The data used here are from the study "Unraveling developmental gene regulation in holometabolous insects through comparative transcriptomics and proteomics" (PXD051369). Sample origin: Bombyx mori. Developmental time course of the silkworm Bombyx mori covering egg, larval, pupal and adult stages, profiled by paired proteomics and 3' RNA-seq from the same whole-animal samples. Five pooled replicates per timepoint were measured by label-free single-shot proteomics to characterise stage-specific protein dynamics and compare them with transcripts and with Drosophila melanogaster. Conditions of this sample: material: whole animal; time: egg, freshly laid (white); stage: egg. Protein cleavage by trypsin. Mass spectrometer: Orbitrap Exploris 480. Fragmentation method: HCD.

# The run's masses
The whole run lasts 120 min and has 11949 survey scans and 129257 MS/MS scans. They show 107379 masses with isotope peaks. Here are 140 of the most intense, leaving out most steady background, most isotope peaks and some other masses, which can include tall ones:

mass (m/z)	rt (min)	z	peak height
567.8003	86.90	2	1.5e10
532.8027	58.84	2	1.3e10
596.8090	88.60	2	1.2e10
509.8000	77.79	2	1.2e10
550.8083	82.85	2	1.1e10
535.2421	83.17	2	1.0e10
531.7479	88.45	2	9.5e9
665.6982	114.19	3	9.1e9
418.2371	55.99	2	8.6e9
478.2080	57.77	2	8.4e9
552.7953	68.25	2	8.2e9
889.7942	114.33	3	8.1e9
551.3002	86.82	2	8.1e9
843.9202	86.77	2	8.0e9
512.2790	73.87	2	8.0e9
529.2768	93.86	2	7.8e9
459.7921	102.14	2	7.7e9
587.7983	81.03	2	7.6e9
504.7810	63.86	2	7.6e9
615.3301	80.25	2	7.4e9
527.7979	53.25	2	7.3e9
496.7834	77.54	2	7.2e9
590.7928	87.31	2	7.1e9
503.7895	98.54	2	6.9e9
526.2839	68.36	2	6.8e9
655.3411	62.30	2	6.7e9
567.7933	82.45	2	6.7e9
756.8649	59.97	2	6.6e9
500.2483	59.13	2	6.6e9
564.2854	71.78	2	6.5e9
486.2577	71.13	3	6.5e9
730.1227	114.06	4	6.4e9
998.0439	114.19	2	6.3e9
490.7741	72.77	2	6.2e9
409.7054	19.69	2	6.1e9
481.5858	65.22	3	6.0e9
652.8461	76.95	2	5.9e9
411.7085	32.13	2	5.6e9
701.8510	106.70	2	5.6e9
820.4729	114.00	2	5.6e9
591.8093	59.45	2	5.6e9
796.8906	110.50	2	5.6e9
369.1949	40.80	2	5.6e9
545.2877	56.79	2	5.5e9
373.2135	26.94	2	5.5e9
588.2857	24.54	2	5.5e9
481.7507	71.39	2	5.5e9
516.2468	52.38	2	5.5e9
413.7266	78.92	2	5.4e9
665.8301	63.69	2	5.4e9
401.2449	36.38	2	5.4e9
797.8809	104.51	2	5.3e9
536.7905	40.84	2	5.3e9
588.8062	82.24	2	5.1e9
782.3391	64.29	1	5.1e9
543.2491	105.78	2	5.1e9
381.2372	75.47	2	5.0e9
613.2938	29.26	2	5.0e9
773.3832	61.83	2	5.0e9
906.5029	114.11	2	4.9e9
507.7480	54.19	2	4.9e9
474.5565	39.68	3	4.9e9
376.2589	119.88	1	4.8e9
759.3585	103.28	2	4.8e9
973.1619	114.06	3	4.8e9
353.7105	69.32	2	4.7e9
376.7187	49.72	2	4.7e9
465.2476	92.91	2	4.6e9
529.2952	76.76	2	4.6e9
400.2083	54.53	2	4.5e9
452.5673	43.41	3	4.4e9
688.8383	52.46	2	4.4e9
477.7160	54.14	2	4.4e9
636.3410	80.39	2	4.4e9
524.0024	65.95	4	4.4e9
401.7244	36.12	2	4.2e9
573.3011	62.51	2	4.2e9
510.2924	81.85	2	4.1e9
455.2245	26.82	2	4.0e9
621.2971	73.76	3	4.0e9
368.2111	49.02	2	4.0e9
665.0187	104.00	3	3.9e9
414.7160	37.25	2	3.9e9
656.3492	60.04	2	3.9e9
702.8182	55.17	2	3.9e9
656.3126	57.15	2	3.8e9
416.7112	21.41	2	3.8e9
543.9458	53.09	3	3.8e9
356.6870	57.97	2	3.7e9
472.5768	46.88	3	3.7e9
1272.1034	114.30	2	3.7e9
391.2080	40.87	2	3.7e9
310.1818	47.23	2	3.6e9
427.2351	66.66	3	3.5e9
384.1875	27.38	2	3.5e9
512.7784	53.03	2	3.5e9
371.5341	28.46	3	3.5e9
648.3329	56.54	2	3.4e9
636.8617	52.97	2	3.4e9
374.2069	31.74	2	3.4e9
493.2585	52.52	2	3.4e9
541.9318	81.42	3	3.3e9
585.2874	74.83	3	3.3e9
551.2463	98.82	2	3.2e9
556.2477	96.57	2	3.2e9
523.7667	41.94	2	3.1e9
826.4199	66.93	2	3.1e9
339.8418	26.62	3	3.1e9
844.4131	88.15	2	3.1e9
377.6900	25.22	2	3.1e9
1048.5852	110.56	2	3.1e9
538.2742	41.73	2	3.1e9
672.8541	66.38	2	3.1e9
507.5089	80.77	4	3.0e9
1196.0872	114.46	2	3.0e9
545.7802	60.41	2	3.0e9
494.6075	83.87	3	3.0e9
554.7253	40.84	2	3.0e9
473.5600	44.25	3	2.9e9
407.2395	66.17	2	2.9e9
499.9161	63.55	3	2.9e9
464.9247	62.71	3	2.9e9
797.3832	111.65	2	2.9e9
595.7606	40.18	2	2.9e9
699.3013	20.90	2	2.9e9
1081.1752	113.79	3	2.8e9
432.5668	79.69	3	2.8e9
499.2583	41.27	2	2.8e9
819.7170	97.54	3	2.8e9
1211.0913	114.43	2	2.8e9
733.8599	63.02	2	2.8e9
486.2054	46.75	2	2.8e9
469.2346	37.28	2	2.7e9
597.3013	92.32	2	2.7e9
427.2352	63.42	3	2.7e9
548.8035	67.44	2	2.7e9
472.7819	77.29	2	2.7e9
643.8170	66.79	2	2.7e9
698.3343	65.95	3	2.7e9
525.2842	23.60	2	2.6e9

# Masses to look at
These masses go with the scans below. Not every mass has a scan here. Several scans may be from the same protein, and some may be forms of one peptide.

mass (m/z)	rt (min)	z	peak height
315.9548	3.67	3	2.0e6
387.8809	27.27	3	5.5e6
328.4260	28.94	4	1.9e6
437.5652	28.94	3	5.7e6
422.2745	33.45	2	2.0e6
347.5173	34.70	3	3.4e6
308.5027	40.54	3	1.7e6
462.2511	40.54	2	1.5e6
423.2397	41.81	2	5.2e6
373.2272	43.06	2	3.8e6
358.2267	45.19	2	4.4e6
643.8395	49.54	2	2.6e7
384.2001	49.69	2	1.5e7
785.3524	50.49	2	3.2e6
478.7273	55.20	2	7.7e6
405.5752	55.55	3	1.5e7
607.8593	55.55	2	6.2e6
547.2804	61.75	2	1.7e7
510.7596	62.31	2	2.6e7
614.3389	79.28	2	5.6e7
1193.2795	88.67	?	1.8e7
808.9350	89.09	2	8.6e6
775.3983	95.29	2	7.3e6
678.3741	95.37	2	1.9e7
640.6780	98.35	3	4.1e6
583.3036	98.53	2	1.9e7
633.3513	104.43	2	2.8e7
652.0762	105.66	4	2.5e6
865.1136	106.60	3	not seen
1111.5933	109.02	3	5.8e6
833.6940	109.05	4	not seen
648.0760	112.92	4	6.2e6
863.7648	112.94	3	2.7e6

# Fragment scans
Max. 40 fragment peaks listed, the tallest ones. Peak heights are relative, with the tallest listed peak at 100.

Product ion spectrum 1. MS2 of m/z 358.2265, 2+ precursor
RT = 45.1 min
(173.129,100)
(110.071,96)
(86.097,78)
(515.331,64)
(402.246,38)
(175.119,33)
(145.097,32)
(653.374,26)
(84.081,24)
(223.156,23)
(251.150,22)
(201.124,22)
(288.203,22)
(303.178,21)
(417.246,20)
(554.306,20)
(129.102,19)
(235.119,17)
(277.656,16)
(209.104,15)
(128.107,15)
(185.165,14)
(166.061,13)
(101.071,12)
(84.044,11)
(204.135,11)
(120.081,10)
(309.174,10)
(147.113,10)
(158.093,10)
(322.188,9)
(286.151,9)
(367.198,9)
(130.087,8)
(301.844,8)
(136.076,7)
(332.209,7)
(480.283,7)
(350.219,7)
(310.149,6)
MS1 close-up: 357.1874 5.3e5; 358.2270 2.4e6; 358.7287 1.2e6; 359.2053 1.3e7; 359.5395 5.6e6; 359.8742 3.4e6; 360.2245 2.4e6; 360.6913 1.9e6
What each peak is:
- y1 +R, 175.119
- y3 +GA, 303.178
- y4 +V, 402.246
- y5 +I, 515.331
- b2 +SI, 201.124
- y1-17, 158.093
- y3-17, 286.151
- a2, 173.129
- L/I immonium, 86.097
Peptide call: SIIVGAR
Chance of being right: 75%
From: Kinesin-like protein (100144600, A1E129), if the peptide is right

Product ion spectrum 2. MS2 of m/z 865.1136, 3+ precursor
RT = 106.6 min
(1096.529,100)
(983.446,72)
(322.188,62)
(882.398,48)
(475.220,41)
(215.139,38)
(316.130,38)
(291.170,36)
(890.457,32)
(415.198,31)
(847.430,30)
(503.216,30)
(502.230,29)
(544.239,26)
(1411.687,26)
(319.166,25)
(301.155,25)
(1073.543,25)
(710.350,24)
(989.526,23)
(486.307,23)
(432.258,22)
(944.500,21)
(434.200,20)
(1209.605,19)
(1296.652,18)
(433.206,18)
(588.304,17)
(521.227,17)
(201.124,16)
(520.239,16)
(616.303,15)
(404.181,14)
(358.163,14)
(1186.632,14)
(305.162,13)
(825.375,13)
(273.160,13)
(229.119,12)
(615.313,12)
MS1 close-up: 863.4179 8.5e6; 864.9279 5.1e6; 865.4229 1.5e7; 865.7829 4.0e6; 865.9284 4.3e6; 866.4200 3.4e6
What each peak is:
- y9, 890.457
- y10 +V, 989.526
- a2, 215.139
Peptide call: EIPAANEVQHTLSNVVGTADSIAQK at M+1
Chance of being right: 55%
From: AP complex subunit beta (A0A8R1WL72), if the peptide is right

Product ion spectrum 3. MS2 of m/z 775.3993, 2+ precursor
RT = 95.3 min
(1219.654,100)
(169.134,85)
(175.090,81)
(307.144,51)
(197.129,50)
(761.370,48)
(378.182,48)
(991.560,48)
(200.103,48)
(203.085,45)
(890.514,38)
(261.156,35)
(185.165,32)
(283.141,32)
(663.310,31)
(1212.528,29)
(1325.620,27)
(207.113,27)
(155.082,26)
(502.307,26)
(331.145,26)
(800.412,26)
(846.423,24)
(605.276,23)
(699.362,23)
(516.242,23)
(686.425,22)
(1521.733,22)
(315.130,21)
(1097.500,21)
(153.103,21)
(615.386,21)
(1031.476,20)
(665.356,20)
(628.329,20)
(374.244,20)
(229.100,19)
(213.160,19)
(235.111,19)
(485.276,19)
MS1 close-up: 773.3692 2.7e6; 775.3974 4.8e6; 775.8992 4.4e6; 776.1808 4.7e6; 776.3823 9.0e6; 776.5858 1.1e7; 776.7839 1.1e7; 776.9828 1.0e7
What each peak is:
- y2 +NK, 261.156
- y3 +L, 374.244
- y5 +IQ, 615.386
- y6 +A, 686.425
- y8 +GF, 890.514
- y9 +T, 991.560
- y11 +PM, 1219.654
- b2 +AM, 203.085
- b3 +Q, 331.145
- y4-17, 485.276
- y12-18^2+, 665.356
- b10-17, 1031.476
- a2, 175.090
- internal-PMTGFA, 605.276
Peptide call: AMQPMTGFAIQLNK
Chance of being right: 99%
From: AP complex subunit beta (A0A8R1WL72)

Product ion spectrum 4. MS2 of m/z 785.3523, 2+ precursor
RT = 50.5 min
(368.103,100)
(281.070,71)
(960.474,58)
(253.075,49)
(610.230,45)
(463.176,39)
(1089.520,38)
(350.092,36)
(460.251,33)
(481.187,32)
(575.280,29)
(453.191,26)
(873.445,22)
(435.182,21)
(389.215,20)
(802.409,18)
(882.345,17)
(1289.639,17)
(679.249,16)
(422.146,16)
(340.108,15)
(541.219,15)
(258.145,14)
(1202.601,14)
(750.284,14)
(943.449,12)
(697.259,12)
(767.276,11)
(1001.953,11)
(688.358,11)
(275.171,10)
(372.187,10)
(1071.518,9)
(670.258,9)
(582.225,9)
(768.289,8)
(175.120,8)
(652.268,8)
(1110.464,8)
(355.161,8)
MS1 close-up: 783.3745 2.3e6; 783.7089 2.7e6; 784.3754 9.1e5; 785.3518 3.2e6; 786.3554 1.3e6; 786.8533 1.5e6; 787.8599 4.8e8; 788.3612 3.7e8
What each peak is:
- y2 +QK, 275.171
- y3 +N, 389.215
- y4 +A, 460.251
- y5 +D, 575.280
- y6 +I, 688.358
- y7 +N, 802.409
- y8 +A, 873.445
- y9 +S, 960.474
- y10 +E, 1089.520
- y11 +L, 1202.601
- y12 +S, 1289.639
- b2 +C(+39.99)H, 281.070
- b3 +S, 368.103
- b4 +L, 481.187
- b5 +E, 610.230
- b6 +S, 697.259
- b8 +AN, 882.345
- b10 +ID, 1110.464
- y2-17, 258.145
- y3-17, 372.187
- y9-17, 943.449
- y10-18, 1071.518
- b3-18, 350.092
- b4-18, 463.176
- b6-18, 679.249
- b7-18, 750.284
- a2, 253.075
- a3, 340.108
- a4, 453.191
Peptide call: C(+39.99)HSLESANIDANQK
Chance of being right: 75%
From: Kinesin-like protein (100144600, A1E129), if the peptide is right

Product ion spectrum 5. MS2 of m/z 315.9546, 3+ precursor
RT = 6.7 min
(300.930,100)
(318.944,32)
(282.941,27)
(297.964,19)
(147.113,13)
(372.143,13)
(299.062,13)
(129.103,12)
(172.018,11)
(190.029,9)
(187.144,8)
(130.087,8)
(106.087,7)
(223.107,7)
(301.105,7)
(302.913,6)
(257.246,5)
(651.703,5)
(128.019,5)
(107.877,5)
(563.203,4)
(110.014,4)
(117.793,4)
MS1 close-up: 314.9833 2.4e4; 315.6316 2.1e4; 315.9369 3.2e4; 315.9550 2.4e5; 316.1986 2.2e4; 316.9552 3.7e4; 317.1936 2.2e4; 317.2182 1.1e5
What each peak is: no ion series assigned
Peptide call: none found

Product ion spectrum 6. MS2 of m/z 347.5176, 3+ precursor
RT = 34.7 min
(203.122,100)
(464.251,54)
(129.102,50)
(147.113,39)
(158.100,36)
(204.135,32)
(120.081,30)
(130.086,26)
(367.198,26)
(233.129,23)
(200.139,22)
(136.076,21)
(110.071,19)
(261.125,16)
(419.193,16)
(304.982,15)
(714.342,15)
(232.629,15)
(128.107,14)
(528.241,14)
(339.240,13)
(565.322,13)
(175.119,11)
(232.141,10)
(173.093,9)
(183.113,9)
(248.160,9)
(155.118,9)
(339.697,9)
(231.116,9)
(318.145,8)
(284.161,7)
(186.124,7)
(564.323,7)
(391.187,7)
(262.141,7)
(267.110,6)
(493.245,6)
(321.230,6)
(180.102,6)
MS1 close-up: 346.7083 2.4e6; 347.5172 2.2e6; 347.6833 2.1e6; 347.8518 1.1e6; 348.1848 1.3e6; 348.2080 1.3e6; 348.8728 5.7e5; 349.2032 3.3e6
What each peak is:
- y1 +K, 147.113
- y2 +D, 262.141
- y3 +E, 391.187
- y4 +H, 528.241
- y6 +SV, 714.342
- y1-18, 129.102
- y1-17, 130.086
- a2, 186.124
- H immonium, 110.071
Peptide call: VNLSVHEDK
Chance of being right: 99%
From: Kinesin-like protein (100144600, A1E129)

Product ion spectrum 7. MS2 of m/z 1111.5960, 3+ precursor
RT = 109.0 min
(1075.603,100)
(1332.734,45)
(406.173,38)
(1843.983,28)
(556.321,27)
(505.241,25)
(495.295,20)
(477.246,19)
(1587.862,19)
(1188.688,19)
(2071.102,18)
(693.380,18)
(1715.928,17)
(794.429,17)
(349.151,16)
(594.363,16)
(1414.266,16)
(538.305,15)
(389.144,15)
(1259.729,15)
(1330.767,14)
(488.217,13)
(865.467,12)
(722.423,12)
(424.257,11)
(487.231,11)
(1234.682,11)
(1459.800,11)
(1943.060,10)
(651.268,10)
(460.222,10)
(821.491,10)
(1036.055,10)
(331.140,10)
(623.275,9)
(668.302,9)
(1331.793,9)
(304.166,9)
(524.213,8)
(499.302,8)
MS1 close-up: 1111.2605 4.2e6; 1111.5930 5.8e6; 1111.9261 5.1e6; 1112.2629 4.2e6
What each peak is:
- y4, 499.302
- y5 +G, 556.321
- y6 +H, 693.380
- y7 +T, 794.429
- y8 +A, 865.467
- y10 +PL, 1075.603
- y10^2+, 538.305
- y11 +L, 1188.688
- y12 +A, 1259.729
- y13 +A, 1330.767
- y14 +E, 1459.800
- y16 +GA, 1587.862
- y18 +GA, 1715.928
- y20 +GA, 1843.983
- y21 +V, 1943.060
- y23 +GA, 2071.102
- y23^2+, 1036.055
- y28^2+, 1234.682
- y30^2+ +PV, 1332.734
- y31^2+ +Y, 1414.266
- b3 +NSF, 349.151
- b4 +G, 406.173
- b5 +V, 505.241
- b6 +Y, 668.302
- b3-18, 331.140
- b4-17, 389.144
- b5-18, 487.231
- b5-17, 488.217
- a5, 477.246
- internal-FGV, 304.166
- internal-PVGGL, 424.257
- internal-PVGGLA, 495.295
Peptide call: NSFGVYPVGGLAVGAVGAGAGAEAALPLATHGPVQR at M+1
Chance of being right: 99%
From: AP complex subunit beta (A0A8R1WL72)

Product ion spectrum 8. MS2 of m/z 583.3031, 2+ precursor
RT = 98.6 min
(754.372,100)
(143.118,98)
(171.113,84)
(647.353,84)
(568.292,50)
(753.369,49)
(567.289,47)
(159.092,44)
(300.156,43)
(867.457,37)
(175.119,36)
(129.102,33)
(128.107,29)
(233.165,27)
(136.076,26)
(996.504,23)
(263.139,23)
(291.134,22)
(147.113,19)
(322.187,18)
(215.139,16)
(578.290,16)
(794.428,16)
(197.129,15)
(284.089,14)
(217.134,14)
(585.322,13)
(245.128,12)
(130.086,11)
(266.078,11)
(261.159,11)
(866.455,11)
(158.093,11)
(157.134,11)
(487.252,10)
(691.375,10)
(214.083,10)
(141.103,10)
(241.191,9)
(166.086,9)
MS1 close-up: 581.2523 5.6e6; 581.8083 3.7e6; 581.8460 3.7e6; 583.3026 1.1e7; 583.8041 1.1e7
What each peak is:
- y1 +R, 175.119
- y5, 567.289
- y6 +W, 753.369
- y7 +I, 866.455
- b2 +GL, 171.113
- b3 +E, 300.156
- y1-17, 158.093
- y2-17, 245.128
- a2, 143.118
- W immonium, 159.092
Peptide call: GLEIWGTFSR
Chance of being right: 99%
From: AP complex subunit beta (A0A8R1WL72)

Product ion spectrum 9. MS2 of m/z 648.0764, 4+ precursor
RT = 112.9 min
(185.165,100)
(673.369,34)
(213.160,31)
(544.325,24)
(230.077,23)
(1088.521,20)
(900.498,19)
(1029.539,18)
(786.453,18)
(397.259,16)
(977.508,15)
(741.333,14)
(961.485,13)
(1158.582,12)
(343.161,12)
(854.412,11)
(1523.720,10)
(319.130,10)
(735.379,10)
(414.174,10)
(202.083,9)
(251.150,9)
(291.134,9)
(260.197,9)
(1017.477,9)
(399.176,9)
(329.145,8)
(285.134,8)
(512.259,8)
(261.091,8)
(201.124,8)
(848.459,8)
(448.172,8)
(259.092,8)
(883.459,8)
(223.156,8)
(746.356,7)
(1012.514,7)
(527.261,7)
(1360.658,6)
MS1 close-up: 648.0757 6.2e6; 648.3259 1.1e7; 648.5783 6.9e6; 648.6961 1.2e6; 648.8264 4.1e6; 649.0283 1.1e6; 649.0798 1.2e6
What each peak is:
- y2 +IK, 260.197
- y3 +H, 397.259
- y4 +F, 544.325
- y5 +E, 673.369
- y6 +L, 786.453
- y7 +N, 900.498
- y8 +E, 1029.539
- y9 +E, 1158.582
- y11 +AM, 1360.658
- y12 +Y, 1523.720
- b2 +IV, 213.160
- y8-17, 1012.514
- a2, 185.165
- internal-ND-28, 202.083
- internal-HI-28, 223.156
- internal-ND, 230.077
- internal-HI, 251.150
- internal-EE, 259.092
- internal-ME, 261.091
- internal-FH, 285.134
- internal-VND, 329.145
- internal-NDI, 343.161
- internal-FNH, 399.176
- internal-IFNH, 512.259
- internal-LEFH, 527.261
Peptide call: IVNDIFNHIYAMEENLEFHIK
Chance of being right: 99%
From: Kinesin-like protein (100144600, A1E129)

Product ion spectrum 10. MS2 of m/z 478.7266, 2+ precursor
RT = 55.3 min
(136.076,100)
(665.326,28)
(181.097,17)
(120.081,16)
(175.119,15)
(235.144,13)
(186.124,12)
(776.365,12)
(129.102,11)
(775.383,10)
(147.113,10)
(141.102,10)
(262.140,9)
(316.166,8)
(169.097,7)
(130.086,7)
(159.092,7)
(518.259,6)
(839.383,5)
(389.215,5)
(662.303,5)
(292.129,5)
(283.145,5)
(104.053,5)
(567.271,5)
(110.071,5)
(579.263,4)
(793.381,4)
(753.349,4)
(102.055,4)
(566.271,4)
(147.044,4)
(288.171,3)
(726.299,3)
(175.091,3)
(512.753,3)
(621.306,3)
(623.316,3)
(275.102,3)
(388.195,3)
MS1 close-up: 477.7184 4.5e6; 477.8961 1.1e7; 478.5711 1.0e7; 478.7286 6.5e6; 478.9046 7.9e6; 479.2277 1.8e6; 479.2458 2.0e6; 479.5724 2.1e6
What each peak is:
- y1 +R, 175.119
- y3 +VD, 389.215
- y4 +E, 518.259
- y5 +F, 665.326
- y6 +Q, 793.381
- b2 +YQ, 292.129
- y6-17, 776.365
- b2-17, 275.102
- E immonium, 102.055
- F immonium, 120.081
- Y immonium, 136.076
Peptide call: YQFEVDR
Chance of being right: 99%
From: Kinesin-like protein (100144600, A1E129)

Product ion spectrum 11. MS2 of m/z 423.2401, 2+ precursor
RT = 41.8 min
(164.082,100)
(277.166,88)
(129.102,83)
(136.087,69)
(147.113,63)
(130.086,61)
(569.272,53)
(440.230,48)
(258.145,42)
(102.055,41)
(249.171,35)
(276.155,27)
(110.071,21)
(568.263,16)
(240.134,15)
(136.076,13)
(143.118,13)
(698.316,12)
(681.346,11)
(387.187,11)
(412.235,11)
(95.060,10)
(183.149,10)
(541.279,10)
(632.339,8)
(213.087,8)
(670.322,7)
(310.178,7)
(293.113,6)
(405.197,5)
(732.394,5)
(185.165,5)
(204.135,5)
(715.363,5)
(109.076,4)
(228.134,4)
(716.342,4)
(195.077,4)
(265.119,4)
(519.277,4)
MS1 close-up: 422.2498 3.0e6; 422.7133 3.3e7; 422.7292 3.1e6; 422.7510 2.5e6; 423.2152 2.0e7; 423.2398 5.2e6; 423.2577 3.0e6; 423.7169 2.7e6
What each peak is:
- y1 +K, 147.113
- y2 +G, 204.135
- y5 +DTV, 519.277
- y7 +NV, 732.394
- b2 +LN, 228.134
- y1-18, 129.102
- y1-17, 130.086
- y7-17, 715.363
- b3-17, 310.178
- b7-18, 681.346
Peptide call: LNVDTVGK
Chance of being right: 80%
From: Kinesin-like protein (100144600, A1E129), if the peptide is right

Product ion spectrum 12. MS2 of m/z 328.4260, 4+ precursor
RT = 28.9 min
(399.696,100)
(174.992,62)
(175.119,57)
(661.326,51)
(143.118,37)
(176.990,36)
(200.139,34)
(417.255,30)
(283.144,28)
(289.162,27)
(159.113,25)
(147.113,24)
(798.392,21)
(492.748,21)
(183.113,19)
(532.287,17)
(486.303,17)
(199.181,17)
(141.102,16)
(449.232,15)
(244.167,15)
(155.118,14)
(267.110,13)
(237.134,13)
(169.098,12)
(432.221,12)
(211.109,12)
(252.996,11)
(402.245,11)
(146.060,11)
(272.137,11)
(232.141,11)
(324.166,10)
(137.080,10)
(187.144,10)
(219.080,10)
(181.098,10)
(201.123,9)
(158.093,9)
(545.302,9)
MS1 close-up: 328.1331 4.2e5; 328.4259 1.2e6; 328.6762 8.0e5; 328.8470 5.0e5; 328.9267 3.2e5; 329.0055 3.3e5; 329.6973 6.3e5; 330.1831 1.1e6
Against scan 6, the neutral mass is about 270.14 Da heavier. Moved by the same mass: scan 6's y1 to 417.255 (y3 here), y2 to 532.287 (y4 here), y3 to 661.326 (y5 here), y4 to 798.392 (y6 here).
What each peak is:
- y1 +R, 175.119
- y2 +N, 289.162
- y3 +K, 417.255
- y4 +D, 532.287
- y5 +E, 661.326
- y6 +H, 798.392
- y6^2+, 399.696
- y7^2+ +V, 449.232
- y8^2+ +S, 492.748
- y1-17, 158.093
- y2-17, 272.137
- parent-17^4+, 324.166
- internal-LS-18, 183.113
- internal-LS, 201.123
- internal-VH, 237.134
- internal-HE, 267.110
Peptide call: VNLSVHEDKNR
Chance of being right: 99%
From: Kinesin-like protein (100144600, A1E129)

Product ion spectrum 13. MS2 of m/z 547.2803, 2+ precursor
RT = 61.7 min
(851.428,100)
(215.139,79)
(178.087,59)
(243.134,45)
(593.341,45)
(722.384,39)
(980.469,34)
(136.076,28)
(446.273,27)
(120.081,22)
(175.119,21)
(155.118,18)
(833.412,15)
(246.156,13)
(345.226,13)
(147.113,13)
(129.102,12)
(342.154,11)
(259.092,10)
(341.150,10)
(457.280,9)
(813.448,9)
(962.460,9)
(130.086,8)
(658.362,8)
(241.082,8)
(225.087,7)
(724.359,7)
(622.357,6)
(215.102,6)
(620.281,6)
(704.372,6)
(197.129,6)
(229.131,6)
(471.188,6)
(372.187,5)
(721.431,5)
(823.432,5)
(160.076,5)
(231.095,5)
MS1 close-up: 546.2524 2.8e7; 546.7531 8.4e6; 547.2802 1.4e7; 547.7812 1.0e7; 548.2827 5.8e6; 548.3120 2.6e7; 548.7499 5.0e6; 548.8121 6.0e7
What each peak is:
- y1 +R, 175.119
- y2 +A, 246.156
- y3 +V, 345.226
- y4 +T, 446.273
- y5 +F, 593.341
- y6 +E, 722.384
- y7 +E, 851.428
- y8 +E, 980.469
- b2 +LE, 243.134
- y2-17, 229.131
- y6-18, 704.372
- y7-18, 833.412
- y8-18, 962.460
- a2, 215.139
- internal-EE-18, 241.082
- internal-EE, 259.092
- F immonium, 120.081
Peptide call: LEEEFTVAR
Chance of being right: 99%
From: Kinesin-like protein (100144600, A1E129)

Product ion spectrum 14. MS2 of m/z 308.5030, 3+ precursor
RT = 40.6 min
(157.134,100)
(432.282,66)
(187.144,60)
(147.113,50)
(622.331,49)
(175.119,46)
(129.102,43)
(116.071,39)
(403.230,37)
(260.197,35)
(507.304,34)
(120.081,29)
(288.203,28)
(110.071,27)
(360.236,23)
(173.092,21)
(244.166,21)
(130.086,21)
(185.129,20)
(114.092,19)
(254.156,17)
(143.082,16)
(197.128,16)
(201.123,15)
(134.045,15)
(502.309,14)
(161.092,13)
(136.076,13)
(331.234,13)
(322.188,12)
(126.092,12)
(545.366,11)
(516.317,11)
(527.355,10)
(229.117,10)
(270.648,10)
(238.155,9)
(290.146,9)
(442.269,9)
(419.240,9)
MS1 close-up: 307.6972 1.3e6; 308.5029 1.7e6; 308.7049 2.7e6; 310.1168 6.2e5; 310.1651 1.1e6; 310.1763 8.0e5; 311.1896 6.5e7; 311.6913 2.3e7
What each peak is:
- y1 +R, 175.119
- y3 +GK, 360.236
- y4 +F, 507.304
- y4^2+, 254.156
- y5 +D, 622.331
- a2, 161.092
- F immonium, 120.081
Peptide call: STLDFGKR
Chance of being right: 99%
From: Kinesin-like protein (100144600, A1E129)

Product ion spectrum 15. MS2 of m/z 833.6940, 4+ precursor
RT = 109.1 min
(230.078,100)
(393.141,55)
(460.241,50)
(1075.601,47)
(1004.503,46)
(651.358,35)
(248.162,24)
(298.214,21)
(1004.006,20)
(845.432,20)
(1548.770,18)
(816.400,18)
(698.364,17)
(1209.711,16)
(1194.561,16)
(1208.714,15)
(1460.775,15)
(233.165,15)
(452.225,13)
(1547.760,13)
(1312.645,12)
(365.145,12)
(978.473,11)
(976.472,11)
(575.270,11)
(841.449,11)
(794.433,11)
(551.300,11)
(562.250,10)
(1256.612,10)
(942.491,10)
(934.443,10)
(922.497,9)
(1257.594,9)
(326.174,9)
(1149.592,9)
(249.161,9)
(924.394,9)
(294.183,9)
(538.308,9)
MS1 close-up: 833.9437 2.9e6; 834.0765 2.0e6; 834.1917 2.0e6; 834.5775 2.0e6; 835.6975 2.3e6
What each peak is:
- y7, 794.433
- y10 +PLA, 1075.601
- y10^2+, 538.308
- y20^2+, 922.497
- b10, 978.473
Peptide call: NSFGVYPVGGLAVGAVGAGAGAEAALPLATHGPVQR
Chance of being right: 60%
From: AP complex subunit beta (A0A8R1WL72), if the peptide is right

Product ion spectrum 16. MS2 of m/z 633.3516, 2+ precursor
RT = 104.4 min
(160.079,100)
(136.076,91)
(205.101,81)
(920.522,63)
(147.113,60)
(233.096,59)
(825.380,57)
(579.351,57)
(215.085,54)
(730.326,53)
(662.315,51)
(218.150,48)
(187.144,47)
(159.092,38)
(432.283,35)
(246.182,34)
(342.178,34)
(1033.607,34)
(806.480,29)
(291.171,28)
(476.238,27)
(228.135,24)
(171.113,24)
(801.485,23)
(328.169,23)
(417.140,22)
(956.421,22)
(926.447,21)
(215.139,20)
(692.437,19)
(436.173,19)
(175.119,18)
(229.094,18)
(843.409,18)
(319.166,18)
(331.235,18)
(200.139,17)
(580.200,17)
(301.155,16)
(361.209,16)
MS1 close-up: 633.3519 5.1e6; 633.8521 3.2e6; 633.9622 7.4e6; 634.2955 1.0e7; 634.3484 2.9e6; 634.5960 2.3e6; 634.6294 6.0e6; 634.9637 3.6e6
What each peak is:
- y1 +K, 147.113
- y2 +A, 218.150
- y3 +I, 331.235
- y4 +T, 432.283
- y5 +F, 579.351
- y6 +I, 692.437
- y7 +N, 806.480
- y8 +N, 920.522
- y9 +L, 1033.607
- b2 +MT, 233.096
- y2-18, 200.139
- b2-18, 215.085
- b3-18, 328.169
- a2, 205.101
- internal-LNN, 342.178
Peptide call: MTLNNIFTIAK
Chance of being right: 99%
From: AP complex subunit beta (A0A8R1WL72)

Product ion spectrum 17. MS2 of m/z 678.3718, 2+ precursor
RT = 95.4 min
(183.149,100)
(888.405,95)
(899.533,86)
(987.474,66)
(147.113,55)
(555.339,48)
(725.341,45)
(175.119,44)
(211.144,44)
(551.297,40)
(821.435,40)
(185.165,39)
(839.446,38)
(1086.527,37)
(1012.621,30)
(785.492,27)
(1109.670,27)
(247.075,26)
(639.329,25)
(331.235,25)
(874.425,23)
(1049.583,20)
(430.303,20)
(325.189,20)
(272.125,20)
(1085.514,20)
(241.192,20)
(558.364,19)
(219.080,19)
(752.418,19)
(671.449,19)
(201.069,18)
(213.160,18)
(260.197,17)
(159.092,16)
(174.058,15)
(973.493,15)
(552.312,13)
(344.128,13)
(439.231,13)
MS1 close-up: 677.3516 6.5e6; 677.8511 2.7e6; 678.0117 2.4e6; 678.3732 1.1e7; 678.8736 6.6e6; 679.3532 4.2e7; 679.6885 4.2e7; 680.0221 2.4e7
What each peak is:
- y1 +K, 147.113
- y2 +I, 260.197
- y3 +A, 331.235
- y4 +V, 430.303
- y5 +Q, 558.364
- y6 +L, 671.449
- y7 +N, 785.492
- y8 +N, 899.533
- y9 +L, 1012.621
- y10 +P, 1109.670
- y10^2+, 555.339
- b2 +MD, 247.075
- b3 +P, 344.128
- a2, 219.080
- internal-PLN, 325.189
- internal-PLNN, 439.231
- internal-PLNNL, 552.312
Peptide call: MDPLNNLQVAIK
Chance of being right: 99%
From: AP complex subunit beta (A0A8R1WL72)

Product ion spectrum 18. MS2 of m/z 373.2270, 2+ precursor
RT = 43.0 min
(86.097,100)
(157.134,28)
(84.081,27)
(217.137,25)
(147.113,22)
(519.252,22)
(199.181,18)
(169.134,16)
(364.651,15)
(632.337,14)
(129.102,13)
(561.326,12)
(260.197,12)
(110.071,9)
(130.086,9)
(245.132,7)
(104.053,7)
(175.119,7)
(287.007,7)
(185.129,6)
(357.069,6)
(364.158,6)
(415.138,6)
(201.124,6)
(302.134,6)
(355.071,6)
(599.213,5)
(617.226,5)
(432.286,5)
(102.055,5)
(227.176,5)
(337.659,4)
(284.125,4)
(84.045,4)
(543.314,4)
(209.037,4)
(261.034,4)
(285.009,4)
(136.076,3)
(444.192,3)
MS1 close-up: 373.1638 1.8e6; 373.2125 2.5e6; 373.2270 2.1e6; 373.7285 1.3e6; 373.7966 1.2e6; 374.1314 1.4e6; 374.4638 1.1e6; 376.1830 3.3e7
What each peak is:
- y1 +K, 147.113
- y2 +L, 260.197
- y4 +TA, 432.286
- y5 +E, 561.326
- b2 +AL, 185.129
- y1-18, 129.102
- y1-17, 130.086
- y5-18, 543.314
- a2, 157.134
- internal-ETA-18, 284.125
- internal-ETA, 302.134
- E-18 immonium, 84.045
- K-17 immonium, 84.081
- L/I immonium, 86.097
- E immonium, 102.055
Peptide call: ALETALK
Chance of being right: 70%
From: Kinesin-like protein (100144600, A1E129), if the peptide is right

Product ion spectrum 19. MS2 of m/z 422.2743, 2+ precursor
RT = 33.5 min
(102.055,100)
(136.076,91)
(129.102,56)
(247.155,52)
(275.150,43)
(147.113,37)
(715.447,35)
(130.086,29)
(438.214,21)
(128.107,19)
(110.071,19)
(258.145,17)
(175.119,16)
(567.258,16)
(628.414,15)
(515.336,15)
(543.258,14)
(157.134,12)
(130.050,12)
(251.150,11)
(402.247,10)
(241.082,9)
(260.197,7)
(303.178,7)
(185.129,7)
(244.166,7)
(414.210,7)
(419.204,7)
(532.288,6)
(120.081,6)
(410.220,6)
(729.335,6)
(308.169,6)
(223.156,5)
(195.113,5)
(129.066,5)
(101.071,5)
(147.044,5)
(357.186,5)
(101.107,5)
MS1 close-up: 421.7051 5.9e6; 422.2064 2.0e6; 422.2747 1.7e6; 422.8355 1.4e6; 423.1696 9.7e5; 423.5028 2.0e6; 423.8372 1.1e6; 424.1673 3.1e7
What each peak is:
- y1 +R, 175.119
- y3 +GA, 303.178
- y4 +V, 402.247
- y5 +I, 515.336
- y6 +I, 628.414
- y7 +S, 715.447
- a1, 101.107
Peptide call: KSIIVGAR
Chance of being right: 90%
From: Kinesin-like protein (100144600, A1E129)

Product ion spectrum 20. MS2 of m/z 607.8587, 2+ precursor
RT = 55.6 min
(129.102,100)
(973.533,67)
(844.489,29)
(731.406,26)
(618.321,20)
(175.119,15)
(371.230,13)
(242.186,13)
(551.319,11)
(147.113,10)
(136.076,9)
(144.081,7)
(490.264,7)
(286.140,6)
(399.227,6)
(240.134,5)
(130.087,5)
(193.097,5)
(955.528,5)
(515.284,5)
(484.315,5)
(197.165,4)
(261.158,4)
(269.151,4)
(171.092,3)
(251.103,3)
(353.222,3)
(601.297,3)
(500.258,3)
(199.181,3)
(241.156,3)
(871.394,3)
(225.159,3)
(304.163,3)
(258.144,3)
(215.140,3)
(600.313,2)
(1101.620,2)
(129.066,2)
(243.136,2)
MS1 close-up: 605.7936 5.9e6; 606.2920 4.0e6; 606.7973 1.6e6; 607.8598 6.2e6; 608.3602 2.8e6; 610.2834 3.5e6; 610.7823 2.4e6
What each peak is:
- y1 +R, 175.119
- y2 +E, 304.163
- y4 +SV, 490.264
- y5 +Q, 618.321
- y6 +I, 731.406
- y7 +L, 844.489
- y8 +E, 973.533
- y9 +K, 1101.620
- y9^2+, 551.319
- b2 +LK, 242.186
- b3 +E, 371.230
- b4 +L, 484.315
- y5-18, 600.313
- y5-17, 601.297
- y8-18, 955.528
- b2-17, 225.159
- b3-18, 353.222
- internal-EL-28, 215.140
- internal-KE-18, 240.134
- internal-EL, 243.136
- internal-KE, 258.144
Peptide call: LKELIQSVER
Chance of being right: 99%
From: Kinesin-like protein (100144600, A1E129)

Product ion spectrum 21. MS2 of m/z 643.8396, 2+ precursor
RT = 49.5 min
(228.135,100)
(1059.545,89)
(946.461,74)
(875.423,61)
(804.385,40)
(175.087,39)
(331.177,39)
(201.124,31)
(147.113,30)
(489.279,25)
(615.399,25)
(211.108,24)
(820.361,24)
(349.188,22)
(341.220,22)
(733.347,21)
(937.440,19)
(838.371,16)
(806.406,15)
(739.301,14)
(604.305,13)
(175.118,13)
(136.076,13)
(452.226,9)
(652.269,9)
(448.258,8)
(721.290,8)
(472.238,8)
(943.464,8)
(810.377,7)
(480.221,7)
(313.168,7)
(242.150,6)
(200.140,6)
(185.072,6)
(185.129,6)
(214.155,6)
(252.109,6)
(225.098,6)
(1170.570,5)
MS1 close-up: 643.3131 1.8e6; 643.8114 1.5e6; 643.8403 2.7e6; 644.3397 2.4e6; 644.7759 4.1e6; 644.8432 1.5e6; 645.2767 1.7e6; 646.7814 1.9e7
What each peak is:
- y1 +R, 175.118
- y4 +SQV, 489.279
- y5 +D, 604.305
- y6 +E, 733.347
- y7 +A, 804.385
- y8 +A, 875.423
- y9 +A, 946.461
- y10 +L, 1059.545
- b2 +VQ, 228.135
- b3 +L, 341.220
- y11-17, 1170.570
- b2-17, 211.108
- a2, 200.140
- internal-LA, 185.129
- internal-QL-28, 214.155
- internal-QL, 242.150
Peptide call: VQLAAAEDSQVR
Chance of being right: 99%
From: Kinesin-like protein (100144600, A1E129)

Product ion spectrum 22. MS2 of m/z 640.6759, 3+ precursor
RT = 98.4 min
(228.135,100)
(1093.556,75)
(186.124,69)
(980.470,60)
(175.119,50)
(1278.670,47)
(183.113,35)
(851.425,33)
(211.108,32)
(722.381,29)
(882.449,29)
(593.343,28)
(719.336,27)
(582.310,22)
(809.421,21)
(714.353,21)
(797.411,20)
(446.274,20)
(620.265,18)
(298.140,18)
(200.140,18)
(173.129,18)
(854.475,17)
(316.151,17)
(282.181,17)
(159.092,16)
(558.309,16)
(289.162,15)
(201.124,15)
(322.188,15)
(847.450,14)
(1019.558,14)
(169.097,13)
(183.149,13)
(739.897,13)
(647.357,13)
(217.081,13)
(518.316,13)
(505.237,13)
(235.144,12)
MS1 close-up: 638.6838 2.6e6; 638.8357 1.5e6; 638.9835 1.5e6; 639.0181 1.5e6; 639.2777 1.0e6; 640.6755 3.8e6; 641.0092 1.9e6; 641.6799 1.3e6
Relative to scan 13, this peptide measures about 826.46 Da heavier. Recurring here: scan 13's y1, y4, y5, y6, y7 and y8.
What each peak is:
- y1 +R, 175.119
- y4 +TVA, 446.274
- y5 +F, 593.343
- y6 +E, 722.381
- y7 +E, 851.425
- y8 +E, 980.470
- y9 +L, 1093.556
- y11 +GK, 1278.670
- y13^2+ +TV, 739.897
- y14^2+ +D, 797.411
- b2 +LN, 228.135
- b2-17, 211.108
- a2, 200.140
- internal-TV-28, 173.129
- internal-TV-18, 183.113
- internal-GK, 186.124
- internal-TV, 201.124
- internal-DT, 217.081
- internal-VDT-18, 298.140
- internal-VDT, 316.151
Peptide call: LNVDTVGKLEEEFTVAR
Chance of being right: 99%
From: Kinesin-like protein (100144600, A1E129)

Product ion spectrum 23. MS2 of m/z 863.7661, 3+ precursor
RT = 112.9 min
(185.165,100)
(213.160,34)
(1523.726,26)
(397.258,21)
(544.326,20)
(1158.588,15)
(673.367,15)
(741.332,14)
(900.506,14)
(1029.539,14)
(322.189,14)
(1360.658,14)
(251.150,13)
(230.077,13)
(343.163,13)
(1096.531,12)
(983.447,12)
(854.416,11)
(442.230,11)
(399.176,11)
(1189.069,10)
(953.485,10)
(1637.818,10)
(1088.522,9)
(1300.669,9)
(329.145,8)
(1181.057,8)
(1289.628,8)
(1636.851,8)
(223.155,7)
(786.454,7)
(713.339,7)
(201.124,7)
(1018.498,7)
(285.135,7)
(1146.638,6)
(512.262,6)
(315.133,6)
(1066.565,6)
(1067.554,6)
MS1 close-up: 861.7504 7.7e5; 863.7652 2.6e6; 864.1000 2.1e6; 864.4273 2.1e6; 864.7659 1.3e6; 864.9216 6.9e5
Same neutral mass as scan 9, at another charge and at about the same time. Shared peaks include that scan's y4, y5, y6, y7, y8, y9, y11 and y12.
What each peak is:
- y3 +HIK, 397.258
- y4 +F, 544.326
- y5 +E, 673.367
- y6 +L, 786.454
- y7 +N, 900.506
- y8 +E, 1029.539
- y9 +E, 1158.588
- y10 +M, 1289.628
- y11 +A, 1360.658
- y12 +Y, 1523.726
- y19^2+, 1189.069
- b2 +IV, 213.160
- b4 +ND, 442.230
- b8, 953.485
- b9 +I, 1066.565
- b11 +YA, 1300.669
- b18-17^2+, 1088.522
- a2, 185.165
- internal-HI-28, 223.155
- internal-ND, 230.077
- internal-HI, 251.150
- internal-FH, 285.135
- internal-VND, 329.145
- internal-NDI, 343.163
- internal-FNH, 399.176
- internal-IFNH, 512.262
Peptide call: IVNDIFNHIYAMEENLEFHIK
Chance of being right: 99%
From: Kinesin-like protein (100144600, A1E129)

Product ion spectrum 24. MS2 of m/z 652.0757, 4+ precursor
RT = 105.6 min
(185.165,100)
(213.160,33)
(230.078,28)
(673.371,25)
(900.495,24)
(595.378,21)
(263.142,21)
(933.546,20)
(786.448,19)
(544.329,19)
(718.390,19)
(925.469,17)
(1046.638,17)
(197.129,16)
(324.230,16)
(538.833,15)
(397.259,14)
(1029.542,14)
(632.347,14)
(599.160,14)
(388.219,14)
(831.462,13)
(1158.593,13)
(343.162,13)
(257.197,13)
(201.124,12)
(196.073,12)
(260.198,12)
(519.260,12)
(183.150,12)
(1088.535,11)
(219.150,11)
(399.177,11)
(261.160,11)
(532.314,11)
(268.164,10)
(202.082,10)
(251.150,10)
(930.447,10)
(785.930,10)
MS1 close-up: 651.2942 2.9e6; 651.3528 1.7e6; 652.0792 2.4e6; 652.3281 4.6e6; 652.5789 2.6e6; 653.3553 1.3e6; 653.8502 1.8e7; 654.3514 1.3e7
Compared with scan 9, the neutral mass is about 16.00 Da heavier. Recurring here: that scan's y2, y3, y4, y5, y6, y7, y8 and y9.
What each peak is:
- y2 +IK, 260.198
- y3 +H, 397.259
- y4 +F, 544.329
- y5 +E, 673.371
- y6 +L, 786.448
- y7 +N, 900.495
- y8 +E, 1029.542
- y9 +E, 1158.593
- b2 +IV, 213.160
- a2, 185.165
- internal-NDI, 343.162
- internal-FNH, 399.177
Peptide call: IVNDIFNHIYAM(+15.99)EENLEFHIK
Chance of being right: 90%
From: Kinesin-like protein (100144600, A1E129)

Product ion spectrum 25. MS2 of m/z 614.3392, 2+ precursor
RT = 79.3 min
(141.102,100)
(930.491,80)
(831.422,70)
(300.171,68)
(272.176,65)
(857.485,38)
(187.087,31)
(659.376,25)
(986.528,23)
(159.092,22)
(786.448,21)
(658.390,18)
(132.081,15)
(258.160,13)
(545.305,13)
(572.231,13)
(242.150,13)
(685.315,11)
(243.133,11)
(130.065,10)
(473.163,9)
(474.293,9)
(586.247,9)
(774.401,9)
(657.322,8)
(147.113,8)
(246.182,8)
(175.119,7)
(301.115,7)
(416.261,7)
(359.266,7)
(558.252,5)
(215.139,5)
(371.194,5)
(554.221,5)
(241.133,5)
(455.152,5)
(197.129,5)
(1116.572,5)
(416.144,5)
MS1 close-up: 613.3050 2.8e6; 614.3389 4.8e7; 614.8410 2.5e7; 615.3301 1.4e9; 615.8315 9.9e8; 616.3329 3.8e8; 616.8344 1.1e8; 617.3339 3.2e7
What each peak is:
- y1 +R, 175.119
- y3 +QL, 416.261
- y4 +E, 545.305
- y5 +L, 658.390
- y6 +Q, 786.448
- y7 +A, 857.485
- y8 +E, 986.528
- b3 +GAL, 242.150
- b4 +E, 371.194
Peptide call: GALEAQLEQLR
Chance of being right: 99%
From: Kinesin-like protein (100144600, A1E129)

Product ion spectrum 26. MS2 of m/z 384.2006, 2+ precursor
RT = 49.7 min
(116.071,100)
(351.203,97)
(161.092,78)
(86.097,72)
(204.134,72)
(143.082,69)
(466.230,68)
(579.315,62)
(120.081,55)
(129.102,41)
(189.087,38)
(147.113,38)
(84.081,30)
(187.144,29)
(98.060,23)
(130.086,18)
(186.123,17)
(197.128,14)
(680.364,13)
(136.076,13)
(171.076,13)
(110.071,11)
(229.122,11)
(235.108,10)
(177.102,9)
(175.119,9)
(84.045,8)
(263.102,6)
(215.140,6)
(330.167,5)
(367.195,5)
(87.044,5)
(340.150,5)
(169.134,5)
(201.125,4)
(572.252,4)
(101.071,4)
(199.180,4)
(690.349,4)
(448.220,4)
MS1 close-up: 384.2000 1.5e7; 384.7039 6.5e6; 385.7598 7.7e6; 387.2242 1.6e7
Against scan 14, the neutral mass is about 156.10 Da lighter. Shifted by that mass: scan 14's y3 to 204.134 (y2 here), y4 to 351.203 (y3 here), y5 to 466.230 (y4 here).
What each peak is:
- y1 +K, 147.113
- y2 +G, 204.134
- y3 +F, 351.203
- y4 +D, 466.230
- y5 +L, 579.315
- y6 +T, 680.364
- b2 +ST, 189.087
- y1-18, 129.102
- y1-17, 130.086
- y2-18, 186.123
- y4-18, 448.220
- b2-18, 171.076
- a2, 161.092
- internal-TL-28, 187.144
- internal-TL-18, 197.128
- internal-TL, 215.140
- internal-DF-28, 235.108
- internal-DF, 263.102
- internal-TLD, 330.167
- K-17 immonium, 84.081
- L/I immonium, 86.097
- F immonium, 120.081
Peptide call: STLDFGK
Chance of being right: 99%
From: Kinesin-like protein (100144600, A1E129)

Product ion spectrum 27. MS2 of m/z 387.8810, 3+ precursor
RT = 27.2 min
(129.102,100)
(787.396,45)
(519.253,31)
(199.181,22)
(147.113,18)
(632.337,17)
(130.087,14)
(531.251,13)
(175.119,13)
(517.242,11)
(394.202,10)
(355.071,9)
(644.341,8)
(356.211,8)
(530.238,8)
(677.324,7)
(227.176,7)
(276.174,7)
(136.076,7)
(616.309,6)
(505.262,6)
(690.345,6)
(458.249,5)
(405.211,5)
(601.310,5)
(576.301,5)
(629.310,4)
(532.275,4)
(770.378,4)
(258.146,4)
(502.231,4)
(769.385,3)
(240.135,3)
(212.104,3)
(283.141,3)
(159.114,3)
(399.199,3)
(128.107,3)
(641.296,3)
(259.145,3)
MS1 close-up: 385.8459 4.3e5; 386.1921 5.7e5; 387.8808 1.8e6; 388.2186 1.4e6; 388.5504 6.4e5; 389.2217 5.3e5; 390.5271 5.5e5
What each peak is:
- y1 +K, 147.113
- y4 +TQE, 505.262
- y5 +A, 576.301
- y6 +N, 690.345
- y7 +P, 787.396
- y7^2+, 394.202
- y8^2+ +K, 458.249
- y1-18, 129.102
- y1-17, 130.087
- y2-18, 258.146
- y7-18, 769.385
- internal-PNA, 283.141
Peptide call: VFKPNATQEK
Chance of being right: 99%
From: Kinesin-like protein (100144600, A1E129)

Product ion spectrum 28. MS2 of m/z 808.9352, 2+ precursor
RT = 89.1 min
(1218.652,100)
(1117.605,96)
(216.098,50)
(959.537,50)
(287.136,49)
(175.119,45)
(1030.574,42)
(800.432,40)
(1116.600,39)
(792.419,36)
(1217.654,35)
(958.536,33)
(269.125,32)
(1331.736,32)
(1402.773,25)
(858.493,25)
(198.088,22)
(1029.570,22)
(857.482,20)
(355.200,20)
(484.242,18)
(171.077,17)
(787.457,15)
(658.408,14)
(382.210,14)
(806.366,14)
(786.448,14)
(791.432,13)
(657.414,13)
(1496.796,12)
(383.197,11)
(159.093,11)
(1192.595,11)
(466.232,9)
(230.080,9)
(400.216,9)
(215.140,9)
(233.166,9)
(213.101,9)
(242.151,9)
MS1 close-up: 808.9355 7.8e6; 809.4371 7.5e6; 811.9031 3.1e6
What each peak is:
- y1 +R, 175.119
- y5, 657.414
- y6 +E, 786.448
- y7 +A, 857.482
- y8 +T, 958.536
- y9 +A, 1029.570
- y10 +S, 1116.600
- y11 +T, 1217.654
- b2 +QS, 216.098
- b3 +A, 287.136
- b4 +L, 400.216
- b2-18, 198.088
- b3-18, 269.125
- b4-18, 382.210
- b4-17, 383.197
- b5-17, 484.242
- parent-17^2+, 800.432
- internal-LT, 215.140
- internal-LQ, 242.151
Peptide call: QSALTSATAELQQLR
Chance of being right: 99%
From: Kinesin-like protein (100144600, A1E129)

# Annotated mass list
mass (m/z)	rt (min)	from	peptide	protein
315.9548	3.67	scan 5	unlabelled	-
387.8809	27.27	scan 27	VFKPNATQEK	Kinesin-like protein (A1E129)
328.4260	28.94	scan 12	VNLSVHEDKNR	Kinesin-like protein (A1E129)
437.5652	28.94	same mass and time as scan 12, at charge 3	VNLSVHEDKNR	Kinesin-like protein (A1E129)
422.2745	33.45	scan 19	KSIIVGAR	Kinesin-like protein (A1E129)
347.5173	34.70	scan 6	VNLSVHEDK	Kinesin-like protein (A1E129)
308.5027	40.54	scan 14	STLDFGKR	Kinesin-like protein (A1E129)
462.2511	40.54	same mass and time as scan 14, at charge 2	STLDFGKR	Kinesin-like protein (A1E129)
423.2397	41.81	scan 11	LNVDTVGK (uncertain)	Kinesin-like protein (A1E129), if the peptide is right
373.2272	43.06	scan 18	ALETALK (uncertain)	Kinesin-like protein (A1E129), if the peptide is right
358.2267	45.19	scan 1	SIIVGAR (uncertain)	Kinesin-like protein (A1E129), if the peptide is right
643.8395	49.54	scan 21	VQLAAAEDSQVR	Kinesin-like protein (A1E129)
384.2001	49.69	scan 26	STLDFGK	Kinesin-like protein (A1E129)
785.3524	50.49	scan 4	C(+39.99)HSLESANIDANQK (uncertain)	Kinesin-like protein (A1E129), if the peptide is right
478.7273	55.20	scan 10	YQFEVDR	Kinesin-like protein (A1E129)
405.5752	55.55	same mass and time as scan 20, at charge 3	LKELIQSVER	Kinesin-like protein (A1E129)
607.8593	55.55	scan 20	LKELIQSVER	Kinesin-like protein (A1E129)
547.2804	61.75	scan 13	LEEEFTVAR	Kinesin-like protein (A1E129)
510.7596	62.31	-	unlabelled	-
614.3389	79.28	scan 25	GALEAQLEQLR	Kinesin-like protein (A1E129)
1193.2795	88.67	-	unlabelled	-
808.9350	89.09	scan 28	QSALTSATAELQQLR	Kinesin-like protein (A1E129)
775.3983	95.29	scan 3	AMQPMTGFAIQLNK	AP complex subunit beta (A0A8R1WL72)
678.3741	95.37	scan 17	MDPLNNLQVAIK	AP complex subunit beta (A0A8R1WL72)
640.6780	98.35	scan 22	LNVDTVGKLEEEFTVAR	Kinesin-like protein (A1E129)
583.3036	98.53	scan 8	GLEIWGTFSR	AP complex subunit beta (A0A8R1WL72)
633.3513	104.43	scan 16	MTLNNIFTIAK	AP complex subunit beta (A0A8R1WL72)
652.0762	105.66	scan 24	IVNDIFNHIYAM(+15.99)EENLEFHIK	Kinesin-like protein (A1E129)
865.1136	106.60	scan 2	EIPAANEVQHTLSNVVGTADSIAQK at M+1 (uncertain)	AP complex subunit beta (A0A8R1WL72), if the peptide is right
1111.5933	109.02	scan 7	NSFGVYPVGGLAVGAVGAGAGAEAALPLATHGPVQR at M+1	AP complex subunit beta (A0A8R1WL72)
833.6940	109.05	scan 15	NSFGVYPVGGLAVGAVGAGAGAEAALPLATHGPVQR (uncertain)	AP complex subunit beta (A0A8R1WL72), if the peptide is right
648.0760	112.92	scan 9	IVNDIFNHIYAMEENLEFHIK	Kinesin-like protein (A1E129)
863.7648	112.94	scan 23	IVNDIFNHIYAMEENLEFHIK	Kinesin-like protein (A1E129)

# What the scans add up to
- Scans 3, 7, 8, 16 and 17: 5 peptides of AP complex subunit beta (A0A8R1WL72). These scans cover residues 700-709, 724-785 and 845-855 of its 914 residues. Scans 2 and 15 may belong here too.
- Scans 6, 9, 10, 12, 13, 14, 19, 20, 21, 22, 23, 24, 25, 26, 27 and 28: 14 peptides of Kinesin-like protein (100144600, A1E129). These scans cover residues 58-67, 118-138, 158-168, 322-329, 531-545, 582-598, 687-709, 765-774, 897-903 and 954-961 of its 964 residues. Scans 1, 4, 11 and 18 may belong here too.